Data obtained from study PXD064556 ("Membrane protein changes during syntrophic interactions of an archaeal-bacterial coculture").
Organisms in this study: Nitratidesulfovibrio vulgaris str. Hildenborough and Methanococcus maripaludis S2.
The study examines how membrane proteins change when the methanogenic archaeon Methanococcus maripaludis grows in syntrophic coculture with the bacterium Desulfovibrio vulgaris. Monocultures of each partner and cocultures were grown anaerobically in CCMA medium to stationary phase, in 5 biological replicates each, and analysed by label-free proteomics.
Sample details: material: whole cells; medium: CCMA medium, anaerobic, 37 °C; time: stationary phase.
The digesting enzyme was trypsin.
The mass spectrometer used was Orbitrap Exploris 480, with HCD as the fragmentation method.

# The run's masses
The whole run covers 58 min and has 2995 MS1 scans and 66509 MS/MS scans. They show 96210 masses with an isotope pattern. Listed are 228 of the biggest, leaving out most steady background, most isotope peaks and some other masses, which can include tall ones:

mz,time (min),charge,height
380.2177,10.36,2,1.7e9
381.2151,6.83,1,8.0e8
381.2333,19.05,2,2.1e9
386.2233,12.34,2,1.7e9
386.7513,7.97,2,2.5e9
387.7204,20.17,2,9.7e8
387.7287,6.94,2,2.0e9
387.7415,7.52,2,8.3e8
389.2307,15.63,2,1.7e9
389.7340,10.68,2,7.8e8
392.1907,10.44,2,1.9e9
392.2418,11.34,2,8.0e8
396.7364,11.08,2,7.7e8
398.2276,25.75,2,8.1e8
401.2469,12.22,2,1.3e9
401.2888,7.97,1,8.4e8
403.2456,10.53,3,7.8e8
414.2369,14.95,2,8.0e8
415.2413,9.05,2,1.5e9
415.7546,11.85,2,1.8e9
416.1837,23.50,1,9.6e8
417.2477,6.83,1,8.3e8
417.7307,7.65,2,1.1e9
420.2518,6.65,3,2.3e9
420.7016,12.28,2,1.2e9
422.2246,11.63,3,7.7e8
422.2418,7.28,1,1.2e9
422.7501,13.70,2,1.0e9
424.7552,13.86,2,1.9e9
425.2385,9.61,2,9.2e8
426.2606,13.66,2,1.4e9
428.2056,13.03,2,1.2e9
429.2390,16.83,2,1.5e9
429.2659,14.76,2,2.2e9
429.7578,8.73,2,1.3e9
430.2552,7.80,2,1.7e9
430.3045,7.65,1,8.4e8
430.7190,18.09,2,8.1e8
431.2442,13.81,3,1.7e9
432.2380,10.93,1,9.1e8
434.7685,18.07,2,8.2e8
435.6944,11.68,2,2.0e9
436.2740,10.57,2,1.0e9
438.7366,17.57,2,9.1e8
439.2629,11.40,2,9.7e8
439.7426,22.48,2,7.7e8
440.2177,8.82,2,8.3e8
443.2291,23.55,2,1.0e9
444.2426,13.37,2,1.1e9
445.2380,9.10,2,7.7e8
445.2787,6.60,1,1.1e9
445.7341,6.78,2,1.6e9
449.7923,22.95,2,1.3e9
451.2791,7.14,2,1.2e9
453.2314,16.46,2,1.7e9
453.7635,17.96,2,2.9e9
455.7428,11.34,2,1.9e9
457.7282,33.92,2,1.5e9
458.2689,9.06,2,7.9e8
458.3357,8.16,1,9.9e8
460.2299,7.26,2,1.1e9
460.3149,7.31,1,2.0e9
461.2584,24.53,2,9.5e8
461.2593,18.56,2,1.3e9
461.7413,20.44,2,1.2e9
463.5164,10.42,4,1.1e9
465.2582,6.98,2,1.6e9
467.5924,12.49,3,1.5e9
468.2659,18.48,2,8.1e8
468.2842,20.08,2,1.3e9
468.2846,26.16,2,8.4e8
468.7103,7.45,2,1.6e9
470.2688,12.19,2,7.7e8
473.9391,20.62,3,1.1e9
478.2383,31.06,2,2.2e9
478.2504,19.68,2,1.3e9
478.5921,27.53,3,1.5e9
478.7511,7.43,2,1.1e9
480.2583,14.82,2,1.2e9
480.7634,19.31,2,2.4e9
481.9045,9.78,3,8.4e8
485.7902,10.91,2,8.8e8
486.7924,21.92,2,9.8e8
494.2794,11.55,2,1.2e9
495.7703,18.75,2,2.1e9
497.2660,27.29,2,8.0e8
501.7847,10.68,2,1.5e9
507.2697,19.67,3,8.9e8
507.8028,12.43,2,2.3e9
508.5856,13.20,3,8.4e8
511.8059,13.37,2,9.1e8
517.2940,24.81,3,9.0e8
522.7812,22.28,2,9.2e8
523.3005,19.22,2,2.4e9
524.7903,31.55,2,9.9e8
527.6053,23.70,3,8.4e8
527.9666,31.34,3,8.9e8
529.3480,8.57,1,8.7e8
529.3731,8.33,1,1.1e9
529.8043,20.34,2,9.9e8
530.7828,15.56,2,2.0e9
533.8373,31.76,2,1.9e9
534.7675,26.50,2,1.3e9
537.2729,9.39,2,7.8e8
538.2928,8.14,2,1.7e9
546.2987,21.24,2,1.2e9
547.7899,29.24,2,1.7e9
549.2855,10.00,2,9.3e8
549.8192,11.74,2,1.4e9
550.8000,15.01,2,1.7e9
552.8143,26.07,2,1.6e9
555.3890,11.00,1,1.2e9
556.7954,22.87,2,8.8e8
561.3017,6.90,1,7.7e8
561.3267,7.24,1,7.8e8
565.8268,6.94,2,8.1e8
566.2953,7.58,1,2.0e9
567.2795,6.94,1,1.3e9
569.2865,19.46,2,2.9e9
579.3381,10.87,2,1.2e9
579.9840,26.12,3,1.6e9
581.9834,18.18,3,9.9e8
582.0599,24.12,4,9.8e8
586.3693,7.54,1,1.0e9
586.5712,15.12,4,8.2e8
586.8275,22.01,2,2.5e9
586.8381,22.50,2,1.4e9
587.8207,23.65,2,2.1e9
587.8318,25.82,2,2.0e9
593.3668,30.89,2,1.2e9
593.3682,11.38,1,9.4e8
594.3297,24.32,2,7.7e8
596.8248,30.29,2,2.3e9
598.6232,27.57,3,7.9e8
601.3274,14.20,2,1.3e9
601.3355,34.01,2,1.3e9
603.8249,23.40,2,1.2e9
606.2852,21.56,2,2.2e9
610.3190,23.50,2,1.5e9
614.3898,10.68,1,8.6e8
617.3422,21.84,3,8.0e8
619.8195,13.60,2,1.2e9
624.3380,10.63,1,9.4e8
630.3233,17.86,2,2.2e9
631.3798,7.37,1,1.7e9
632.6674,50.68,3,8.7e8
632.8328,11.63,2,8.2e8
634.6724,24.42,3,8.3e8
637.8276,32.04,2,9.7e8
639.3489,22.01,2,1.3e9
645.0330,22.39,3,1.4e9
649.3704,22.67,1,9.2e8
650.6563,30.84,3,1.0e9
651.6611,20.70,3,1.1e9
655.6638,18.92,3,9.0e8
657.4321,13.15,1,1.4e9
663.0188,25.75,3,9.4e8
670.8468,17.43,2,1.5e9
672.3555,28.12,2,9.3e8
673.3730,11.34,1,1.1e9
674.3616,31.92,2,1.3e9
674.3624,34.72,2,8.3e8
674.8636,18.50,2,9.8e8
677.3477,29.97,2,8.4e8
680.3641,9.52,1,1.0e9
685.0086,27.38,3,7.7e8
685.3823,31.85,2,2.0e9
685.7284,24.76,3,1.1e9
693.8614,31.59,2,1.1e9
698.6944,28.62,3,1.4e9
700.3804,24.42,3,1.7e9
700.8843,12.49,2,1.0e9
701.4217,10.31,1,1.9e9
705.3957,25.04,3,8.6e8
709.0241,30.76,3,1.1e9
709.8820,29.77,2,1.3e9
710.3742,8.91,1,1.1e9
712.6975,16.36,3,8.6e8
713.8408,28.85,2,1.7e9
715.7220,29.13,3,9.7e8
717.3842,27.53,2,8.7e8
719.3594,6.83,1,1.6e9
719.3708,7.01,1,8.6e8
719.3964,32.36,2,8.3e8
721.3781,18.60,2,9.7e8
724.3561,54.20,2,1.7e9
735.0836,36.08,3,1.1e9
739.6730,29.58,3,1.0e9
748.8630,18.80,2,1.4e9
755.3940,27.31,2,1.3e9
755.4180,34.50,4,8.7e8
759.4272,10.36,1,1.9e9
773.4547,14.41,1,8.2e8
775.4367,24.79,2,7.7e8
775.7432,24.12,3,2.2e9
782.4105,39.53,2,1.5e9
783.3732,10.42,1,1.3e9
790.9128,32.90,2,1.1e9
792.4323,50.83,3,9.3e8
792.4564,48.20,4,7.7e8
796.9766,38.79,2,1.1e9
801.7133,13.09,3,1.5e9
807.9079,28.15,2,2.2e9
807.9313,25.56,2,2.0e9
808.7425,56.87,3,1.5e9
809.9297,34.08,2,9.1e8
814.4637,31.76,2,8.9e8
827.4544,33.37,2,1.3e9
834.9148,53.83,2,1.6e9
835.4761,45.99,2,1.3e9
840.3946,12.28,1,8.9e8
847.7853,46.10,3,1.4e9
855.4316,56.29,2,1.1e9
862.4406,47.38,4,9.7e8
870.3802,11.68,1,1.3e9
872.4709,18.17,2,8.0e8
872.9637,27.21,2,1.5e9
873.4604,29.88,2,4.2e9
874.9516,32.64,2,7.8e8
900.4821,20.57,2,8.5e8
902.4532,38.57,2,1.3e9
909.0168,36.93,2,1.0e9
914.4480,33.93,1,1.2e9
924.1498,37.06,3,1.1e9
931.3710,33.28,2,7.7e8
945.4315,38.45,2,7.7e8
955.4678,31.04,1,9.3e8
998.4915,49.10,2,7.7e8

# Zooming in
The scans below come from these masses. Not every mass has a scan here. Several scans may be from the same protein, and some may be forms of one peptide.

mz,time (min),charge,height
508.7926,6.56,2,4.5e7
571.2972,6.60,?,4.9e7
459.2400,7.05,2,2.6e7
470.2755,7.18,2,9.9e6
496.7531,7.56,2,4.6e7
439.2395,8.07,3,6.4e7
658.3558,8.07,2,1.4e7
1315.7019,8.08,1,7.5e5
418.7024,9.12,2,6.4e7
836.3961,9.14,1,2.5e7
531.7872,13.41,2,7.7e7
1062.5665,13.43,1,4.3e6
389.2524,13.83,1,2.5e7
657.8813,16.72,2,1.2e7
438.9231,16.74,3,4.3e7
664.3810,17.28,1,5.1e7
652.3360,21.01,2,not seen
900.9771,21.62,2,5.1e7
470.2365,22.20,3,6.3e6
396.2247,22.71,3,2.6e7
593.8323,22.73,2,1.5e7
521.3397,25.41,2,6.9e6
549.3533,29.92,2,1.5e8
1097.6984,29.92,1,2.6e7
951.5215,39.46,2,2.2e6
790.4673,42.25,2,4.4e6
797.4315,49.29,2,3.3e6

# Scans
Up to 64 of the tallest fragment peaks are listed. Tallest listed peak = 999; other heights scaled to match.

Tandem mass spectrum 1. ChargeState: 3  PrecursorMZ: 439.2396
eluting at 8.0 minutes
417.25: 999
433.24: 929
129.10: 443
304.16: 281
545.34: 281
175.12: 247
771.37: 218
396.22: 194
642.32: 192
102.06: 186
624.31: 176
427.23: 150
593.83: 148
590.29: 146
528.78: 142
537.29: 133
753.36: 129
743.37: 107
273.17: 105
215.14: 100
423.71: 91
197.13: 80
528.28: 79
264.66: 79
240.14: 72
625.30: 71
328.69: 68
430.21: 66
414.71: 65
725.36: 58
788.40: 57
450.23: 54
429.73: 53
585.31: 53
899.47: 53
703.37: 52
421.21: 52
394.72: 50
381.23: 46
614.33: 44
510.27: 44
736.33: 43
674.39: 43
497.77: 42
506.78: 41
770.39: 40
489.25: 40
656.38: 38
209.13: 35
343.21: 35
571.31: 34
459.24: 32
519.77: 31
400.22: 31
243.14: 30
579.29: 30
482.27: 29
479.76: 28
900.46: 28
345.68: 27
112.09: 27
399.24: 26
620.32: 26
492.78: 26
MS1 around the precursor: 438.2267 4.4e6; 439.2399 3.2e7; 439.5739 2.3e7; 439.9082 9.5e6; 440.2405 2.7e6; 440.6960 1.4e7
Best hit: ELRENEKIER - 99%
Protein: Large ribosomal subunit protein eL19 (rpl19e, Q6LXD5, Methanococcus maripaludis)
Marked peaks: 175.12 is y1, 304.16 is y2, 417.25 is y3, 209.13 is y3^2+, 545.34 is y4, 273.17 is y4^2+, 674.39 is y5, 394.72 is y6^2+, 459.24 is y7^2+, 537.29 is y8^2+, 593.83 is y9^2+, 396.22 is y9^3+, 243.14 is b2, 399.24 is b3, 528.28 is b4, 642.32 is b5, 771.37 is b6, 899.47 is b7, 450.23 is b7^2+, 506.78 is b8^2+, 400.22 is y3-NH3, 264.66 is y4-NH3^2+, 656.38 is y5-H2O, 328.69 is y5-H2O^2+, 528.78 is y8-NH3^2+, 585.31 is y9-NH3^2+, 381.23 is b3-H2O, 510.27 is b4-H2O, 624.31 is b5-H2O, 625.30 is b5-NH3, 753.36 is b6-H2O, 497.77 is b8-H2O^2+, 102.06 is a1, 215.14 is a2, 614.33 is a5, 743.37 is a6, 433.24 is precursor-H2O^3+, 112.09 is imm. R-NH3

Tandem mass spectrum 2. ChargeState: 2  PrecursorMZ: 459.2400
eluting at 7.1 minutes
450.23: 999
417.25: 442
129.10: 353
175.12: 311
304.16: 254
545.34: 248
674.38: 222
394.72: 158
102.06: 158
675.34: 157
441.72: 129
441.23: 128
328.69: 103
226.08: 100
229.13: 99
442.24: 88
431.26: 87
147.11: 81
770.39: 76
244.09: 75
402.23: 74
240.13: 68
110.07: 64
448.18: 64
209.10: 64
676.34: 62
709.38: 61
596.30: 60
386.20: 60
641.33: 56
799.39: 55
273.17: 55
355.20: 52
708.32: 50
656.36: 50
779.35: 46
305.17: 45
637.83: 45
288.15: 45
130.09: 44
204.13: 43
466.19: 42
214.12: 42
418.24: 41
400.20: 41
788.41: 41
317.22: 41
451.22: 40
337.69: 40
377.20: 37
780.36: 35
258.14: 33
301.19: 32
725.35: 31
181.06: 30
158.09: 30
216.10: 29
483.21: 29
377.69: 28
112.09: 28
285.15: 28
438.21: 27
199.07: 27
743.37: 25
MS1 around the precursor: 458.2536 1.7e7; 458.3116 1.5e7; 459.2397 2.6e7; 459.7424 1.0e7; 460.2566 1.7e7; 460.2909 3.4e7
Against scan 1, the neutral mass is about 398.23 Da lighter. Recurring here: scan 1's y1, y2, y3, y4, y4^2+, y5 and y6^2+. Shifted by that mass: scan 1's b5 to 244.09 (b2 here).
Best hit: ENEKIER - 95%
Protein: Large ribosomal subunit protein eL19 (rpl19e, Q6LXD5, Methanococcus maripaludis)
Marked peaks: 175.12 is y1, 304.16 is y2, 417.25 is y3, 545.34 is y4, 273.17 is y4^2+, 674.38 is y5, 337.69 is y5^2+, 394.72 is y6^2+, 244.09 is b2, 158.09 is y1-NH3, 656.36 is y5-H2O, 328.69 is y5-H2O^2+, 386.20 is y6-NH3^2+, 226.08 is b2-H2O, 483.21 is b4-H2O, 596.30 is b5-H2O, 725.35 is b6-H2O, 102.06 is a1, 216.10 is a2, 450.23 is precursor-H2O^2+, 240.13 is internal EK-H2O, 258.14 is internal EK, 112.09 is imm. R-NH3

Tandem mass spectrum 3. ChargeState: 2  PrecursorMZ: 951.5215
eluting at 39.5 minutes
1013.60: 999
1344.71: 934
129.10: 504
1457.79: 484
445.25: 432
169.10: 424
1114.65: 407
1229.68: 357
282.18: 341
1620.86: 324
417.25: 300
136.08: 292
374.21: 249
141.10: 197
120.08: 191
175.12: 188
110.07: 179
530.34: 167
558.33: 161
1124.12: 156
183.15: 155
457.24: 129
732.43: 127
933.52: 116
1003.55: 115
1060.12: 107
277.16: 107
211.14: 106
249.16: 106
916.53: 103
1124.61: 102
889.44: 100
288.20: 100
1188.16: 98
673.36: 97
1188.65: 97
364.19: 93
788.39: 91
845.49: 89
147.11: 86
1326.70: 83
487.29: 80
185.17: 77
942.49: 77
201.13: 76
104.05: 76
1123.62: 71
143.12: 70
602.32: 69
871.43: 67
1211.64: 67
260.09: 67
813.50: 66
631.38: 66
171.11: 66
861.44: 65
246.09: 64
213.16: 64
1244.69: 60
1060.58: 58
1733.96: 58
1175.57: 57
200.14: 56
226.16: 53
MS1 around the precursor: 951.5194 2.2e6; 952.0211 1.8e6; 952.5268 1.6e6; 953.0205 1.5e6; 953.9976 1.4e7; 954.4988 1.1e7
Best hit: APIYIDDTPALTTLELR - 99%
Protein: Replicative DNA helicase (dnaB, Q72DH0, Nitratidesulfovibrio vulgaris)
Marked peaks: 175.12 is y1, 288.20 is y2, 417.25 is y3, 530.34 is y4, 631.38 is y5, 732.43 is y6, 1013.60 is y9, 1114.65 is y10, 1229.68 is y11, 1344.71 is y12, 1457.79 is y13, 1620.86 is y14, 1733.96 is y15, 169.10 is b2, 282.18 is b3, 445.25 is b4, 558.33 is b5, 673.36 is b6, 788.39 is b7, 889.44 is b8, 1326.70 is y12-H2O, 141.10 is a2, 861.44 is a8, 183.15 is internal PI-CO, 211.14 is internal PI, 249.16 is internal IY-CO, 277.16 is internal IY, 374.21 is internal PIY, 487.29 is internal PIYI, 602.32 is internal PIYID, 136.08 is imm. Y

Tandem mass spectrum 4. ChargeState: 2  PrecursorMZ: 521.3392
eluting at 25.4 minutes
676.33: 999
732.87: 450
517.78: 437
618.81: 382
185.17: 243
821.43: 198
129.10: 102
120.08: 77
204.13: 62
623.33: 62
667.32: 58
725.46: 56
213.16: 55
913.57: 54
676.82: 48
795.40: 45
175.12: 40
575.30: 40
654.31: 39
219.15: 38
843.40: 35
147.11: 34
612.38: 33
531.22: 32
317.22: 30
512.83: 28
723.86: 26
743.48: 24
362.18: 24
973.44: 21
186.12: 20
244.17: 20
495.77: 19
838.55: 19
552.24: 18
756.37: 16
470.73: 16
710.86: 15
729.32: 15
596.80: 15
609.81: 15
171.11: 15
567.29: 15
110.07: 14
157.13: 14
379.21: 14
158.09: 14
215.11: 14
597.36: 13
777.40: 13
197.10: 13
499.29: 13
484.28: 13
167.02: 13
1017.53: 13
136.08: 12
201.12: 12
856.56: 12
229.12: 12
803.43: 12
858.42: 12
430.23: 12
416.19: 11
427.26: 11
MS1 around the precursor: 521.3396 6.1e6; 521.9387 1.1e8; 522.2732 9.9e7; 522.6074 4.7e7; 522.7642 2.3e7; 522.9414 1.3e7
Best hit: KGIAEIIIGK - 90%
Protein: Replicative DNA helicase (dnaB, Q72DH0, Nitratidesulfovibrio vulgaris)
Marked peaks: 147.11 is y1, 204.13 is y2, 317.22 is y3, 743.48 is y7, 856.56 is y8, 913.57 is y9, 186.12 is b2, 499.29 is b5, 612.38 is b6, 725.46 is b7, 838.55 is b8, 129.10 is y1-H2O, 512.83 is precursor-NH3^2+

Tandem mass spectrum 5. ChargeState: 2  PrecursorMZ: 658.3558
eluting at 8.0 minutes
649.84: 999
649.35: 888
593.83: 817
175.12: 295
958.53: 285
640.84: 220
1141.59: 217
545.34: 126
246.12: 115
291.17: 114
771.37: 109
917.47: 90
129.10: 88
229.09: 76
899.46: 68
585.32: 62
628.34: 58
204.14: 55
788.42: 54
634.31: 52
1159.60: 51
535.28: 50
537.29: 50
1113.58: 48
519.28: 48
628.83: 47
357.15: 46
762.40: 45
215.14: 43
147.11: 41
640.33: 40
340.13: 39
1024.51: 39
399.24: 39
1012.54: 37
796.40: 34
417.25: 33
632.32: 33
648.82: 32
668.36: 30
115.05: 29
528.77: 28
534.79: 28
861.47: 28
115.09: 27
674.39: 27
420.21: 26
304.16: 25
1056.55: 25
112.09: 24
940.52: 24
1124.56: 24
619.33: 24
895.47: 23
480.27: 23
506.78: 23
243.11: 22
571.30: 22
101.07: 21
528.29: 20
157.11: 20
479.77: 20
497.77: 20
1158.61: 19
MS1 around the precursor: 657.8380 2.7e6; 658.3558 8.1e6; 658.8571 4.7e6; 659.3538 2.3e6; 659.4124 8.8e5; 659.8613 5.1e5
Same neutral mass as scan 1, at another charge and at about the same time. The peaks in common include scan 1's b8^2+, y1, y2, y3, y4, y5, y8^2+ and y9^2+.
Best hit: ELRENEKIER - 99%
Protein: Large ribosomal subunit protein eL19 (rpl19e, Q6LXD5, Methanococcus maripaludis)
Marked peaks: 175.12 is y1, 304.16 is y2, 417.25 is y3, 545.34 is y4, 674.39 is y5, 788.42 is y6, 917.47 is y7, 537.29 is y8^2+, 593.83 is y9^2+, 399.24 is b3, 528.29 is b4, 771.37 is b6, 899.46 is b7, 1012.54 is b8, 506.78 is b8^2+, 1141.59 is b9, 571.30 is b9^2+, 157.11 is y1-H2O, 1056.55 is y8-NH3, 528.77 is y8-NH3^2+, 585.32 is y9-NH3^2+, 497.77 is b8-H2O^2+, 1124.56 is b9-NH3, 215.14 is a2, 649.35 is precursor-H2O^2+, 649.84 is precursor-NH3^2+, 112.09 is imm. R-NH3

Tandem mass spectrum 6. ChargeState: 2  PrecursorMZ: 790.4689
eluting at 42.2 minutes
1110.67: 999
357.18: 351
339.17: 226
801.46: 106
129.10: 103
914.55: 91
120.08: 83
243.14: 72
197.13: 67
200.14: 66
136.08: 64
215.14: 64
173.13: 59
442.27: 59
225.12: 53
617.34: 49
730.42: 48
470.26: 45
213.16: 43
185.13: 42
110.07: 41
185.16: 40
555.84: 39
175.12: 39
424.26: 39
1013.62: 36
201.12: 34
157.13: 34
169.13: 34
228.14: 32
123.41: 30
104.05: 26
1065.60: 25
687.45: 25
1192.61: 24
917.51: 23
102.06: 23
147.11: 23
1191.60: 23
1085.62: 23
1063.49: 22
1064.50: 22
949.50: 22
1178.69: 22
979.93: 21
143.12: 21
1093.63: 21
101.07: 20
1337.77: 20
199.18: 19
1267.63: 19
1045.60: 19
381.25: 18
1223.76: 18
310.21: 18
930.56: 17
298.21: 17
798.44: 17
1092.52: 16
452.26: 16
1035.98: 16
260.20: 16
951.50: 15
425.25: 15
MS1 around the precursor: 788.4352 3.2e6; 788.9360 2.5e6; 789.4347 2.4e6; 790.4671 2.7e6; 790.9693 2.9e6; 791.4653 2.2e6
Best hit: ELNIPVIALSQLNR - 99%
Protein: Replicative DNA helicase (dnaB, Q72DH0, Nitratidesulfovibrio vulgaris)
Marked peaks: 175.12 is y1, 617.34 is y5, 730.42 is y6, 801.46 is y7, 914.55 is y8, 1013.62 is y9, 1110.67 is y10, 555.84 is y10^2+, 1223.76 is y11, 243.14 is b2, 357.18 is b3, 470.26 is b4, 1178.69 is b11, 1093.63 is y10-NH3, 225.12 is b2-H2O, 339.17 is b3-H2O, 452.26 is b4-H2O, 102.06 is a1, 215.14 is a2, 442.27 is a4, 157.13 is internal IA-CO, 169.13 is internal PV-CO, 173.13 is internal LS-CO, 185.13 is internal IA, 185.16 is internal VI-CO, 197.13 is internal PV, 200.14 is internal LN-CO, 201.12 is internal LS, 213.16 is internal VI, 228.14 is internal LN, 298.21 is internal IAL, 310.21 is internal IPV, 381.25 is internal PVIA, 424.26 is internal NIPV, 101.07 is imm. Q

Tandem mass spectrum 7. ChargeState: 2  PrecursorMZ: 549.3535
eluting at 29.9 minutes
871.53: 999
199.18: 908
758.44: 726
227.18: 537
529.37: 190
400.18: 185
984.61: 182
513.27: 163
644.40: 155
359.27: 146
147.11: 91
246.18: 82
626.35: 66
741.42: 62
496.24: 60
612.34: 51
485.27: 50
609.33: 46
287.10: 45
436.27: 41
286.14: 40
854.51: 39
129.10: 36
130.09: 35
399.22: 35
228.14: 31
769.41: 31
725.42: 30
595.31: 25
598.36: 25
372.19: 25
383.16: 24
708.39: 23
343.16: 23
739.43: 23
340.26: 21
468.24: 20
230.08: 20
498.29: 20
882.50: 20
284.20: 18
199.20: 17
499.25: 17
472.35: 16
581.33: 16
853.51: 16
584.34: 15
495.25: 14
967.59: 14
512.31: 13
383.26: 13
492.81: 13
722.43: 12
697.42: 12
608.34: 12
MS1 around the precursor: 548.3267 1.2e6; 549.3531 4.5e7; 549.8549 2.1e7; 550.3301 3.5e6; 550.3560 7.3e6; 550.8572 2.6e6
Best hit: LLINDGIIVK - 99%
Protein: Large ribosomal subunit protein eL19 (rpl19e, Q6LXD5, Methanococcus maripaludis)
Marked peaks: 147.11 is y1, 246.18 is y2, 359.27 is y3, 472.35 is y4, 529.37 is y5, 644.40 is y6, 758.44 is y7, 871.53 is y8, 436.27 is y8^2+, 984.61 is y9, 492.81 is y9^2+, 227.18 is b2, 340.26 is b3, 626.35 is b6, 739.43 is b7, 129.10 is y1-H2O, 130.09 is y1-NH3, 741.42 is y7-NH3, 853.51 is y8-H2O, 854.51 is y8-NH3, 967.59 is y9-NH3, 608.34 is b6-H2O, 609.33 is b6-NH3, 199.18 is a2, 598.36 is a6, 228.14 is internal IN, 230.08 is internal ND, 284.20 is internal GII, 286.14 is internal DGI, 287.10 is internal NDG, 343.16 is internal IND, 383.26 is internal GIIV, 399.22 is internal DGII, 400.18 is internal INDG

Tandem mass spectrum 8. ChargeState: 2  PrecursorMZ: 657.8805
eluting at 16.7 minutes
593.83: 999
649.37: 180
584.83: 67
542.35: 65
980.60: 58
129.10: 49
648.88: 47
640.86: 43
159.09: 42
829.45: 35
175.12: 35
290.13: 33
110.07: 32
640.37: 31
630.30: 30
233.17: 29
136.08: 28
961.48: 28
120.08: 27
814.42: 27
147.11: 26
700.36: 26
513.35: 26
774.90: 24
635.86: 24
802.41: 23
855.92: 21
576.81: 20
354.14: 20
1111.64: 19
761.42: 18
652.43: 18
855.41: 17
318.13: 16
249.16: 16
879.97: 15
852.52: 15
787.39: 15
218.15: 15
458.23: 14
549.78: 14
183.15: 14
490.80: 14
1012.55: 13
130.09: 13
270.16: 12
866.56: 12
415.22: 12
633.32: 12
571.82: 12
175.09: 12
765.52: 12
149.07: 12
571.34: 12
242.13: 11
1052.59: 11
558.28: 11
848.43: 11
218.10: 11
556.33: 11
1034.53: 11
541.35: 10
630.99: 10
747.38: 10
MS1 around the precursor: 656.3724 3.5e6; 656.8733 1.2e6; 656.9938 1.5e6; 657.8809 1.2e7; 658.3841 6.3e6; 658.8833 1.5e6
Best hit: WMNTIRPLRK - 90%
Protein: Large ribosomal subunit protein eL19 (rpl19e, Q6LXD5, Methanococcus maripaludis)
Marked peaks: 147.11 is y1, 513.35 is y4, 318.13 is b2, 802.41 is b6, 1012.55 is b8, 584.83 is b9^2+, 129.10 is y1-H2O, 130.09 is y1-NH3, 652.43 is y5-NH3, 765.52 is y6-NH3, 866.56 is y7-NH3, 980.60 is y8-NH3, 490.80 is y8-NH3^2+, 1111.64 is y9-NH3, 556.33 is y9-NH3^2+, 290.13 is a2, 648.88 is precursor-H2O^2+, 649.37 is precursor-NH3^2+, 159.09 is imm. W

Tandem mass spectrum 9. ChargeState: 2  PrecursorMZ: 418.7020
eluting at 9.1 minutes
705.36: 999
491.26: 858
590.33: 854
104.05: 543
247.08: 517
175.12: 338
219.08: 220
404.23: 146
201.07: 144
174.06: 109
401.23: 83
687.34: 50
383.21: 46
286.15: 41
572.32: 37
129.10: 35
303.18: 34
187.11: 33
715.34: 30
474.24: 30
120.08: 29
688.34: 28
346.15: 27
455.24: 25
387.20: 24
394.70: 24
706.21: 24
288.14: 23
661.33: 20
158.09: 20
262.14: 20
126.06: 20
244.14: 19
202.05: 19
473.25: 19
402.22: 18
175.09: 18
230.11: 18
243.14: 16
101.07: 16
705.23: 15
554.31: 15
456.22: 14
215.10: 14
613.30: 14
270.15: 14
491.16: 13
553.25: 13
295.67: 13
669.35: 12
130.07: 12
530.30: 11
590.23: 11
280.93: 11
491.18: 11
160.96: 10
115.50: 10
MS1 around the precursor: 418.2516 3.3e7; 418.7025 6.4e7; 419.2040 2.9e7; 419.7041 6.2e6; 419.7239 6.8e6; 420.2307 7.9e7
Best hit: MDVSTQR - 99%
Protein: Large ribosomal subunit protein eL19 (rpl19e, Q6LXD5, Methanococcus maripaludis)
Marked peaks: 175.12 is y1, 303.18 is y2, 404.23 is y3, 491.26 is y4, 590.33 is y5, 295.67 is y5^2+, 705.36 is y6, 247.08 is b2, 346.15 is b3, 158.09 is y1-NH3, 286.15 is y2-NH3, 387.20 is y3-NH3, 473.25 is y4-H2O, 572.32 is y5-H2O, 687.34 is y6-H2O, 219.08 is a2, 187.11 is internal VS, 215.10 is internal DV, 230.11 is internal TQ, 101.07 is imm. Q, 104.05 is imm. M

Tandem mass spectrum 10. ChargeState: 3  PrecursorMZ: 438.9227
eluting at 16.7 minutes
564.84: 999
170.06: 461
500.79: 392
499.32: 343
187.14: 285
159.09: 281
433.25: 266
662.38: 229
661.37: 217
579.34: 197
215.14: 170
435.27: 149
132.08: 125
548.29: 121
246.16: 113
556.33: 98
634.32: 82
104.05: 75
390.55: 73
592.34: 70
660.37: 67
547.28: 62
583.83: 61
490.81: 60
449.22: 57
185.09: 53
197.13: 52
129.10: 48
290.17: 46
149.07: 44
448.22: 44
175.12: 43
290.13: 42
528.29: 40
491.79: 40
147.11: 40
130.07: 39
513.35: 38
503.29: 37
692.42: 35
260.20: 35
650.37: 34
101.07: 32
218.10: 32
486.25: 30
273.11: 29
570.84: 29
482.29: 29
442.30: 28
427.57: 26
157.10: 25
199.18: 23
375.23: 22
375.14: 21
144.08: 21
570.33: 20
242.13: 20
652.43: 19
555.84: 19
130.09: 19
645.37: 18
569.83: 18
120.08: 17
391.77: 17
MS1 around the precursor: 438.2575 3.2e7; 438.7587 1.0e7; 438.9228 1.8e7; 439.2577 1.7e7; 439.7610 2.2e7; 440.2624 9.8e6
Best hit: WMNTIRPLRK - 99%
Protein: Large ribosomal subunit protein eL19 (rpl19e, Q6LXD5, Methanococcus maripaludis)
Marked peaks: 147.11 is y1, 513.35 is y4, 391.77 is y6^2+, 442.30 is y7^2+, 499.32 is y8^2+, 564.84 is y9^2+, 129.10 is y1-H2O, 130.09 is y1-NH3, 652.43 is y5-NH3, 490.81 is y8-NH3^2+, 555.84 is y9-H2O^2+, 556.33 is y9-NH3^2+, 290.13 is a2, 433.25 is precursor-NH3^3+, 104.05 is imm. M, 159.09 is imm. W

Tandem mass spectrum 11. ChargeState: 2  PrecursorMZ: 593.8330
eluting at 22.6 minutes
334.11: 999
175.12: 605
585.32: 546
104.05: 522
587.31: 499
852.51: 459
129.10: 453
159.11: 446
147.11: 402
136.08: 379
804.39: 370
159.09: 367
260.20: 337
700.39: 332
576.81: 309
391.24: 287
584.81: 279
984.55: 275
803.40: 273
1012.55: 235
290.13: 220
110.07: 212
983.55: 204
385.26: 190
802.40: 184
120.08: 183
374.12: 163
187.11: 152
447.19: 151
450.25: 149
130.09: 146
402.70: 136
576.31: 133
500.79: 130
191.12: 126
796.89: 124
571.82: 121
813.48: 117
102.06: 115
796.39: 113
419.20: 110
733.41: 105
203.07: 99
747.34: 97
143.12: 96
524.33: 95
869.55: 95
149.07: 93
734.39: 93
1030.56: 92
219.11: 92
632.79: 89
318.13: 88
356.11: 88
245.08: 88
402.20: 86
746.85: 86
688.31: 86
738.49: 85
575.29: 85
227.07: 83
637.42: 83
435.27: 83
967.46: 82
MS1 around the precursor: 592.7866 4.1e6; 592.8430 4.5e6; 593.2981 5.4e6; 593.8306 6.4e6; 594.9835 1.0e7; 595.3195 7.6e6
Relative to scan 10, this peptide measures about 128.09 Da lighter. Shifted by that mass, divided by the ion's charge: that scan's y4 to 385.26 (y3 here), y8^2+ to 435.27 (y7^2+ here), y9^2+ to 500.79 (y8^2+ here).
Best hit: WMNTIRPLR - 90%
Protein: Large ribosomal subunit protein eL19 (rpl19e, Q6LXD5, Methanococcus maripaludis)
Marked peaks: 175.12 is y1, 385.26 is y3, 869.55 is y7, 435.27 is y7^2+, 500.79 is y8^2+, 318.13 is b2, 802.40 is b6, 1012.55 is b8, 524.33 is y4-NH3, 637.42 is y5-NH3, 852.51 is y7-NH3, 983.55 is y8-NH3, 290.13 is a2, 984.55 is a8, 585.32 is precursor-NH3^2+, 104.05 is imm. M, 159.09 is imm. W

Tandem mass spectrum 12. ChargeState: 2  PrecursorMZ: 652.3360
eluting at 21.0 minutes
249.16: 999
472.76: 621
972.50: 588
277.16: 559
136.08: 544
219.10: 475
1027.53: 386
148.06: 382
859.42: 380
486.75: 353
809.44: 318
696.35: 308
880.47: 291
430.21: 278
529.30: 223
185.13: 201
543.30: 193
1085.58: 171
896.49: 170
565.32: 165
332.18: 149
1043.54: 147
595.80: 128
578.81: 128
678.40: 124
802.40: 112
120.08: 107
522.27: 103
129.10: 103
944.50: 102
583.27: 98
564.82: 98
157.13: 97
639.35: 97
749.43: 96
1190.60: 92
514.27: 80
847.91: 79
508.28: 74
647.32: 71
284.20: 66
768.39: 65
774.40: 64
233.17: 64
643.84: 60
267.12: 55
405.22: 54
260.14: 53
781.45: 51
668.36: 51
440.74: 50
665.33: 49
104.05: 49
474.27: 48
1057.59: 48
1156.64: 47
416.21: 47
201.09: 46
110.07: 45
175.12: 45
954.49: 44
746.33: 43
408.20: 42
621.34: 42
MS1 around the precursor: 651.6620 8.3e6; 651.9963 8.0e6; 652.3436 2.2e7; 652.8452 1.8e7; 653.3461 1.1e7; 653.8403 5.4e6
Best hit: LYMKEHGILAE - 90%
Protein: Large ribosomal subunit protein eL19 (rpl19e, Q6LXD5, Methanococcus maripaludis)
Marked peaks: 148.06 is y1, 219.10 is y2, 332.18 is y3, 639.35 is y6, 768.39 is y7, 896.49 is y8, 1027.53 is y9, 514.27 is y9^2+, 1190.60 is y10, 595.80 is y10^2+, 277.16 is b2, 408.20 is b3, 665.33 is b5, 802.40 is b6, 859.42 is b7, 430.21 is b7^2+, 972.50 is b8, 486.75 is b8^2+, 1085.58 is b9, 543.30 is b9^2+, 578.81 is b10^2+, 201.09 is y2-H2O, 621.34 is y6-H2O, 647.32 is b5-H2O, 954.49 is b8-H2O, 249.16 is a2, 774.40 is a6, 944.50 is a8, 1057.59 is a9, 157.13 is internal LA-CO, 185.13 is internal LA, 260.14 is internal MK, 284.20 is internal GIL, 104.05 is imm. M, 110.07 is imm. H, 136.08 is imm. Y

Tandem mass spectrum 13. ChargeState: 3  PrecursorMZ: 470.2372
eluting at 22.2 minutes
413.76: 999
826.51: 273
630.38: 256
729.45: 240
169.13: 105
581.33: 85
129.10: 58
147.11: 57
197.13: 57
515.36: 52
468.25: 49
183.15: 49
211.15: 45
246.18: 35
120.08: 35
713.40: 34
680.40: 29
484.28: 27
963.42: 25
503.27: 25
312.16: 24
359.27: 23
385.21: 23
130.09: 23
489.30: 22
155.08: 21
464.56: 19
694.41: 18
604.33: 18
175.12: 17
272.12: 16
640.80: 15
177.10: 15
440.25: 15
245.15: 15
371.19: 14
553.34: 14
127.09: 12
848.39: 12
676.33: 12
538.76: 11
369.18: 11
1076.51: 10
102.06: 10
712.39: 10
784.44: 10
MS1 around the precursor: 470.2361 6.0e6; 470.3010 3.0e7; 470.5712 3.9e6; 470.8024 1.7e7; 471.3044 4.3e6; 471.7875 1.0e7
Best hit: KGFLDDEDWKR - 90%
Protein: Replicative DNA helicase (dnaB, Q72DH0, Nitratidesulfovibrio vulgaris)
Marked peaks: 175.12 is y1, 489.30 is y3, 245.15 is y3^2+, 604.33 is y4, 848.39 is y6, 963.42 is y7, 1076.51 is y8, 538.76 is y8^2+, 640.80 is y10^2+, 676.33 is b6, 464.56 is precursor-NH3^3+, 102.06 is imm. E, 120.08 is imm. F
Probable second peptide in the scan: IPVDGVIVK (2+, m/z 470.30): 147.11 is y1, 211.15 is b2, 246.18 is y2, 359.27 is y3, 515.36 is y5, 581.33 is b6, 630.38 is y6, 694.41 is b7, 729.45 is y7, 826.51 is y8

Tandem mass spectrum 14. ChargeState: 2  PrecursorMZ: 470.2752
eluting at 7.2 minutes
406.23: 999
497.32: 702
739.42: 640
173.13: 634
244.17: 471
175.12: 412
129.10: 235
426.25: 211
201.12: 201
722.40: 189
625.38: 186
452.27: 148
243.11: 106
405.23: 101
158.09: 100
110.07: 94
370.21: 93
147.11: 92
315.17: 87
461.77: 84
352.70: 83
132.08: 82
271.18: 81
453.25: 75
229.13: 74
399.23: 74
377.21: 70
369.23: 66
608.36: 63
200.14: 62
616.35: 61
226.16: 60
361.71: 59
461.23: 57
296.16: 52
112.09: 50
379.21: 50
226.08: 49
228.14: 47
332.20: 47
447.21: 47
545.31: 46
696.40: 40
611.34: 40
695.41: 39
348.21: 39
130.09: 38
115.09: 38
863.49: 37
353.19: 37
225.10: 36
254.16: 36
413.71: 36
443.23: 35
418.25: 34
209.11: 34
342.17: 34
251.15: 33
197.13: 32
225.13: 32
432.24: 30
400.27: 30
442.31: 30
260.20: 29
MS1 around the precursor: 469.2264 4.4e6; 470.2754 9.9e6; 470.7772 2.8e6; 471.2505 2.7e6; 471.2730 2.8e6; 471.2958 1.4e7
Best hit: SLNQPRPK - 99%
Protein: Replicative DNA helicase (dnaB, Q72DH0, Nitratidesulfovibrio vulgaris)
Marked peaks: 147.11 is y1, 244.17 is y2, 400.27 is y3, 497.32 is y4, 625.38 is y5, 739.42 is y6, 370.21 is y6^2+, 201.12 is b2, 315.17 is b3, 443.23 is b4, 129.10 is y1-H2O, 130.09 is y1-NH3, 226.16 is y2-H2O, 608.36 is y5-NH3, 722.40 is y6-NH3, 361.71 is y6-NH3^2+, 418.25 is y7-NH3^2+, 173.13 is a2, 461.77 is precursor-NH3^2+, 200.14 is internal LN-CO, 228.14 is internal LN, 243.11 is internal NQ, 254.16 is internal PR, 453.25 is internal LNQP, 112.09 is imm. R-NH3

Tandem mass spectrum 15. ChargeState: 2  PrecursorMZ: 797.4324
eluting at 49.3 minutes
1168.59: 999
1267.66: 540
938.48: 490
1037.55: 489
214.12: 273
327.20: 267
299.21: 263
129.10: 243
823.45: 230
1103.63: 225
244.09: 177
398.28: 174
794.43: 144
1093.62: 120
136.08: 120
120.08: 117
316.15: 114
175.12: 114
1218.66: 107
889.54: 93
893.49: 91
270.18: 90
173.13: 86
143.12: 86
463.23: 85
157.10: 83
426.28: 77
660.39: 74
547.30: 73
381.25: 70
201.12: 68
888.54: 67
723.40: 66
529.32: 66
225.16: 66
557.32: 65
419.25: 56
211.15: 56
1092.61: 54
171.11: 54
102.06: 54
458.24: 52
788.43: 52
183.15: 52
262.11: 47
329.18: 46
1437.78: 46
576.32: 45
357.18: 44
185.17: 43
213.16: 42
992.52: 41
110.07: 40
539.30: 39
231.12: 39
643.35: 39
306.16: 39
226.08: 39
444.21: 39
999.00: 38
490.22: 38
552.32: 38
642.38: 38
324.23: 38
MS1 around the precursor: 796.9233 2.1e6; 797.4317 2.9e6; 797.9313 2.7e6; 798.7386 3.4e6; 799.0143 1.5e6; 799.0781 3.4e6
Best hit: GVGLVMVDYLQLMR - 99%
Protein: Replicative DNA helicase (dnaB, Q72DH0, Nitratidesulfovibrio vulgaris)
Marked peaks: 175.12 is y1, 306.16 is y2, 419.25 is y3, 547.30 is y4, 660.39 is y5, 823.45 is y6, 938.48 is y7, 1037.55 is y8, 1168.59 is y9, 1267.66 is y10, 157.10 is b2, 214.12 is b3, 327.20 is b4, 426.28 is b5, 557.32 is b6, 539.30 is b6-H2O, 129.10 is a2, 299.21 is a4, 398.28 is a5, 529.32 is a6, 788.43 is precursor-H2O^2+, 143.12 is internal GL-CO, 171.11 is internal GL, 185.17 is internal LV-CO, 213.16 is internal LV, 231.12 is internal VM, 270.18 is internal VGL, 136.08 is imm. Y

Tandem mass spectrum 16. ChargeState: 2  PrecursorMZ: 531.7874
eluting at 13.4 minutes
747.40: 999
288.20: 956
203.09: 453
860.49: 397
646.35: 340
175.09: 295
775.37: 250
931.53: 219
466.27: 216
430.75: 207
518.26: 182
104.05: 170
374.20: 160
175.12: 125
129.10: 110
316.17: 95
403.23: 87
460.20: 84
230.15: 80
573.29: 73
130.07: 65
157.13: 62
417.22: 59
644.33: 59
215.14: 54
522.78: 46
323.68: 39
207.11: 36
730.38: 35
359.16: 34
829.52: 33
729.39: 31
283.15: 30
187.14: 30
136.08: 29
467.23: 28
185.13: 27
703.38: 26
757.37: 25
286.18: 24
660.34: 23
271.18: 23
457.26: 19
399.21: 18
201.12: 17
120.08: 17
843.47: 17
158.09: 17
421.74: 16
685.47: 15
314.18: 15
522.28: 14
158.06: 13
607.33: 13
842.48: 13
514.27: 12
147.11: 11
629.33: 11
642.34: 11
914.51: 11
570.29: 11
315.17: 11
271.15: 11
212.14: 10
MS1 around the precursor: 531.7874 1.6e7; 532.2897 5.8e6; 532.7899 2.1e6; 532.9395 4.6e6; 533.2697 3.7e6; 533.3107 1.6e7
Best hit: MAITKDDIR - 99%
Protein: Large ribosomal subunit protein eL19 (rpl19e, Q6LXD5, Methanococcus maripaludis)
Marked peaks: 175.12 is y1, 288.20 is y2, 403.23 is y3, 518.26 is y4, 646.35 is y5, 323.68 is y5^2+, 747.40 is y6, 374.20 is y6^2+, 860.49 is y7, 430.75 is y7^2+, 931.53 is y8, 466.27 is y8^2+, 203.09 is b2, 316.17 is b3, 417.22 is b4, 660.34 is b6, 775.37 is b7, 158.09 is y1-NH3, 271.18 is y2-NH3, 629.33 is y5-NH3, 315.17 is y5-NH3^2+, 729.39 is y6-H2O, 730.38 is y6-NH3, 842.48 is y7-H2O, 843.47 is y7-NH3, 421.74 is y7-H2O^2+, 914.51 is y8-NH3, 457.26 is y8-H2O^2+, 399.21 is b4-H2O, 642.34 is b6-H2O, 175.09 is a2, 522.78 is precursor-H2O^2+, 157.13 is internal AI-CO, 185.13 is internal AI, 187.14 is internal IT-CO, 212.14 is internal TK-H2O, 215.14 is internal IT, 230.15 is internal TK, 286.18 is internal AIT, 359.16 is internal KDD, 460.20 is internal TKDD, 104.05 is imm. M

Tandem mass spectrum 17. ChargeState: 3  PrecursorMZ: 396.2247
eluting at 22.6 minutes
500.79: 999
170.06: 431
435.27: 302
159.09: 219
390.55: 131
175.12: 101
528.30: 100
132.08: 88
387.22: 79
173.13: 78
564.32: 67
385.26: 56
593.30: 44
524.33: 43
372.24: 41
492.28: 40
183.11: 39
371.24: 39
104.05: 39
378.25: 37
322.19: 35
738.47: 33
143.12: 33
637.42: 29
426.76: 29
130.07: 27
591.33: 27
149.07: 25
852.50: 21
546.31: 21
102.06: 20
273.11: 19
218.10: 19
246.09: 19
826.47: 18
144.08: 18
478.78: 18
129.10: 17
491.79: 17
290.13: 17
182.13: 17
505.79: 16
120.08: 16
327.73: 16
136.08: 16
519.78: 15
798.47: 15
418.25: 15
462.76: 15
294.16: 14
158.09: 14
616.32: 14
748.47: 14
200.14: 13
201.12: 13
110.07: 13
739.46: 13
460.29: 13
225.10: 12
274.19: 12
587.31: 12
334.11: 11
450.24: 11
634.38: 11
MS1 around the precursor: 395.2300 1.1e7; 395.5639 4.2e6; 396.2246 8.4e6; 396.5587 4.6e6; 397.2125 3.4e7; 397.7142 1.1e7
Same neutral mass as scan 11, in a different charge state and at about the same time. Recurring here: that scan's y1, y3, y7^2+ and y8^2+.
Best hit: WMNTIRPLR - 99%
Protein: Large ribosomal subunit protein eL19 (rpl19e, Q6LXD5, Methanococcus maripaludis)
Marked peaks: 175.12 is y1, 385.26 is y3, 327.73 is y5^2+, 378.25 is y6^2+, 435.27 is y7^2+, 500.79 is y8^2+, 158.09 is y1-NH3, 524.33 is y4-NH3, 637.42 is y5-NH3, 738.47 is y6-NH3, 852.50 is y7-NH3, 426.76 is y7-NH3^2+, 491.79 is y8-H2O^2+, 492.28 is y8-NH3^2+, 290.13 is a2, 390.55 is precursor-NH3^3+, 246.09 is internal MN, 371.24 is internal TIR, 104.05 is imm. M, 159.09 is imm. W

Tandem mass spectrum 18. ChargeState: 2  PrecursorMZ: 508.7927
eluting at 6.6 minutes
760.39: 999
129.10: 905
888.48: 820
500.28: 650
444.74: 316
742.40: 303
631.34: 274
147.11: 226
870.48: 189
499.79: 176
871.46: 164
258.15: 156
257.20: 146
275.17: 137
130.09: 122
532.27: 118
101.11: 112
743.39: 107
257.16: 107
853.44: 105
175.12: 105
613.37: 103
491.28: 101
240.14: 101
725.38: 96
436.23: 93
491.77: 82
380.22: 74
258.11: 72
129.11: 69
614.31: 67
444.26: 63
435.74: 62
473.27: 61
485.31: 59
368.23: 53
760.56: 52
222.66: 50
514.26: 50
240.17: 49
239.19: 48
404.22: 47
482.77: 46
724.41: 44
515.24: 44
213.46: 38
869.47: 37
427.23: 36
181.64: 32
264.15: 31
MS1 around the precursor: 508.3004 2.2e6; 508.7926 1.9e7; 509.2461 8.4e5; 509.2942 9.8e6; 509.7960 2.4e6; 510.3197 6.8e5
Best hit: KKEVQEQK - 99%
Protein: Large ribosomal subunit protein eL19 (rpl19e, Q6LXD5, Methanococcus maripaludis)
Marked peaks: 147.11 is y1, 275.17 is y2, 404.22 is y3, 532.27 is y4, 631.34 is y5, 760.39 is y6, 888.48 is y7, 444.74 is y7^2+, 257.20 is b2, 485.31 is b4, 613.37 is b5, 870.48 is b7, 435.74 is b7^2+, 129.10 is y1-H2O, 130.09 is y1-NH3, 257.16 is y2-H2O, 258.15 is y2-NH3, 514.26 is y4-H2O, 515.24 is y4-NH3, 614.31 is y5-NH3, 871.46 is y7-NH3, 436.23 is y7-NH3^2+, 239.19 is b2-H2O, 240.17 is b2-NH3, 368.23 is b3-H2O, 724.41 is b6-H2O, 725.38 is b6-NH3, 853.44 is b7-NH3, 427.23 is b7-NH3^2+, 101.11 is a1, 499.79 is precursor-H2O^2+, 500.28 is precursor-NH3^2+

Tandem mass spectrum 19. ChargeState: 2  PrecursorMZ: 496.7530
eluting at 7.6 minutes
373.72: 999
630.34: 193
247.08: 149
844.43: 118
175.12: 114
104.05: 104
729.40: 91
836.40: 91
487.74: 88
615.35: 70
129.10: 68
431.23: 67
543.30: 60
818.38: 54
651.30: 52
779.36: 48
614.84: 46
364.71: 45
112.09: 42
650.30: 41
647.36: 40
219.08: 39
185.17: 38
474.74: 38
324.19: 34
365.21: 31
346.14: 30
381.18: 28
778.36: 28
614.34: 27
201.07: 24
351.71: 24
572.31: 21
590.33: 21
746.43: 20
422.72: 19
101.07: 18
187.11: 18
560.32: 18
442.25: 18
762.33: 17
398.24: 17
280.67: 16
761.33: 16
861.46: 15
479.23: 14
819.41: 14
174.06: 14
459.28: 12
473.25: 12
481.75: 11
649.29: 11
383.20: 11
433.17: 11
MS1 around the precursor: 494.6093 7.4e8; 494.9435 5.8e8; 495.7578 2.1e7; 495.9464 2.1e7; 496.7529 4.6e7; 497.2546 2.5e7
Relative to scan 9, the neutral mass is about 156.10 Da heavier. Recurring here: scan 9's b2, b3 and y1. Moved by the same mass, divided by the ion's charge: scan 9's y2 to 459.28 (y3 here), y3 to 560.32 (y4 here), y4 to 647.36 (y5 here), y5 to 746.43 (y6 here), y5^2+ to 373.72 (y6^2+ here).
Best hit: MDVSTQRR - 99%
Protein: Large ribosomal subunit protein eL19 (rpl19e, Q6LXD5, Methanococcus maripaludis)
Marked peaks: 175.12 is y1, 459.28 is y3, 560.32 is y4, 280.67 is y4^2+, 647.36 is y5, 324.19 is y5^2+, 746.43 is y6, 373.72 is y6^2+, 861.46 is y7, 431.23 is y7^2+, 247.08 is b2, 346.14 is b3, 433.17 is b4, 818.38 is b7, 442.25 is y3-NH3, 543.30 is y4-NH3, 630.34 is y5-NH3, 729.40 is y6-NH3, 364.71 is y6-H2O^2+, 365.21 is y6-NH3^2+, 844.43 is y7-NH3, 422.72 is y7-NH3^2+, 219.08 is a2, 487.74 is precursor-H2O^2+, 187.11 is internal VS, 473.25 is internal STQR, 101.07 is imm. Q, 104.05 is imm. M, 112.09 is imm. R-NH3

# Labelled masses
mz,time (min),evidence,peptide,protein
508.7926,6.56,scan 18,KKEVQEQK,rpl19e
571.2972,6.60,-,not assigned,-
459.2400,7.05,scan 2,ENEKIER,rpl19e
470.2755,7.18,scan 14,SLNQPRPK,dnaB
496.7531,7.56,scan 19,MDVSTQRR,rpl19e
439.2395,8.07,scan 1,ELRENEKIER,rpl19e
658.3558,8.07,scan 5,ELRENEKIER,rpl19e
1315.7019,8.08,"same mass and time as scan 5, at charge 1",ELRENEKIER,rpl19e
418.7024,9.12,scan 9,MDVSTQR,rpl19e
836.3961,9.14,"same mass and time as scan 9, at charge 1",MDVSTQR,rpl19e
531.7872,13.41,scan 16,MAITKDDIR,rpl19e
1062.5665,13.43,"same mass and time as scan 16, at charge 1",MAITKDDIR,rpl19e
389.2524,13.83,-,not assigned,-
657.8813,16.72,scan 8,WMNTIRPLRK,rpl19e
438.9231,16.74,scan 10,WMNTIRPLRK,rpl19e
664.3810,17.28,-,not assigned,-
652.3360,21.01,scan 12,LYMKEHGILAE,rpl19e
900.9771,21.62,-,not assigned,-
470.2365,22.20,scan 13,KGFLDDEDWKR,dnaB
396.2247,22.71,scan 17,WMNTIRPLR,rpl19e
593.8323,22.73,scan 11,WMNTIRPLR,rpl19e
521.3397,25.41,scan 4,KGIAEIIIGK,dnaB
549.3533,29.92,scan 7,LLINDGIIVK,rpl19e
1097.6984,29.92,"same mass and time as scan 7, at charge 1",LLINDGIIVK,rpl19e
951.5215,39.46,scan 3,APIYIDDTPALTTLELR,dnaB
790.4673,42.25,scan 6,ELNIPVIALSQLNR,dnaB
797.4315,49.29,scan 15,GVGLVMVDYLQLMR,dnaB

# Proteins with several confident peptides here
- Scans 1, 2, 5, 7, 8, 9, 10, 11, 12, 16, 17, 18 and 19: 10 peptides of Large ribosomal subunit protein eL19 (rpl19e, Q6LXD5, Methanococcus maripaludis). These scans cover residues 1-8, 33-51, 62-69, 94-103, 107-116 and 139-149 of its 149 residues.
- Scans 3, 4, 6, 13, 14 and 15: 6 peptides of Replicative DNA helicase (dnaB, Q72DH0, Nitratidesulfovibrio vulgaris). These scans cover residues 2-9, 302-312, 323-339, 350-363, 388-401 and 447-456 of its 493 residues.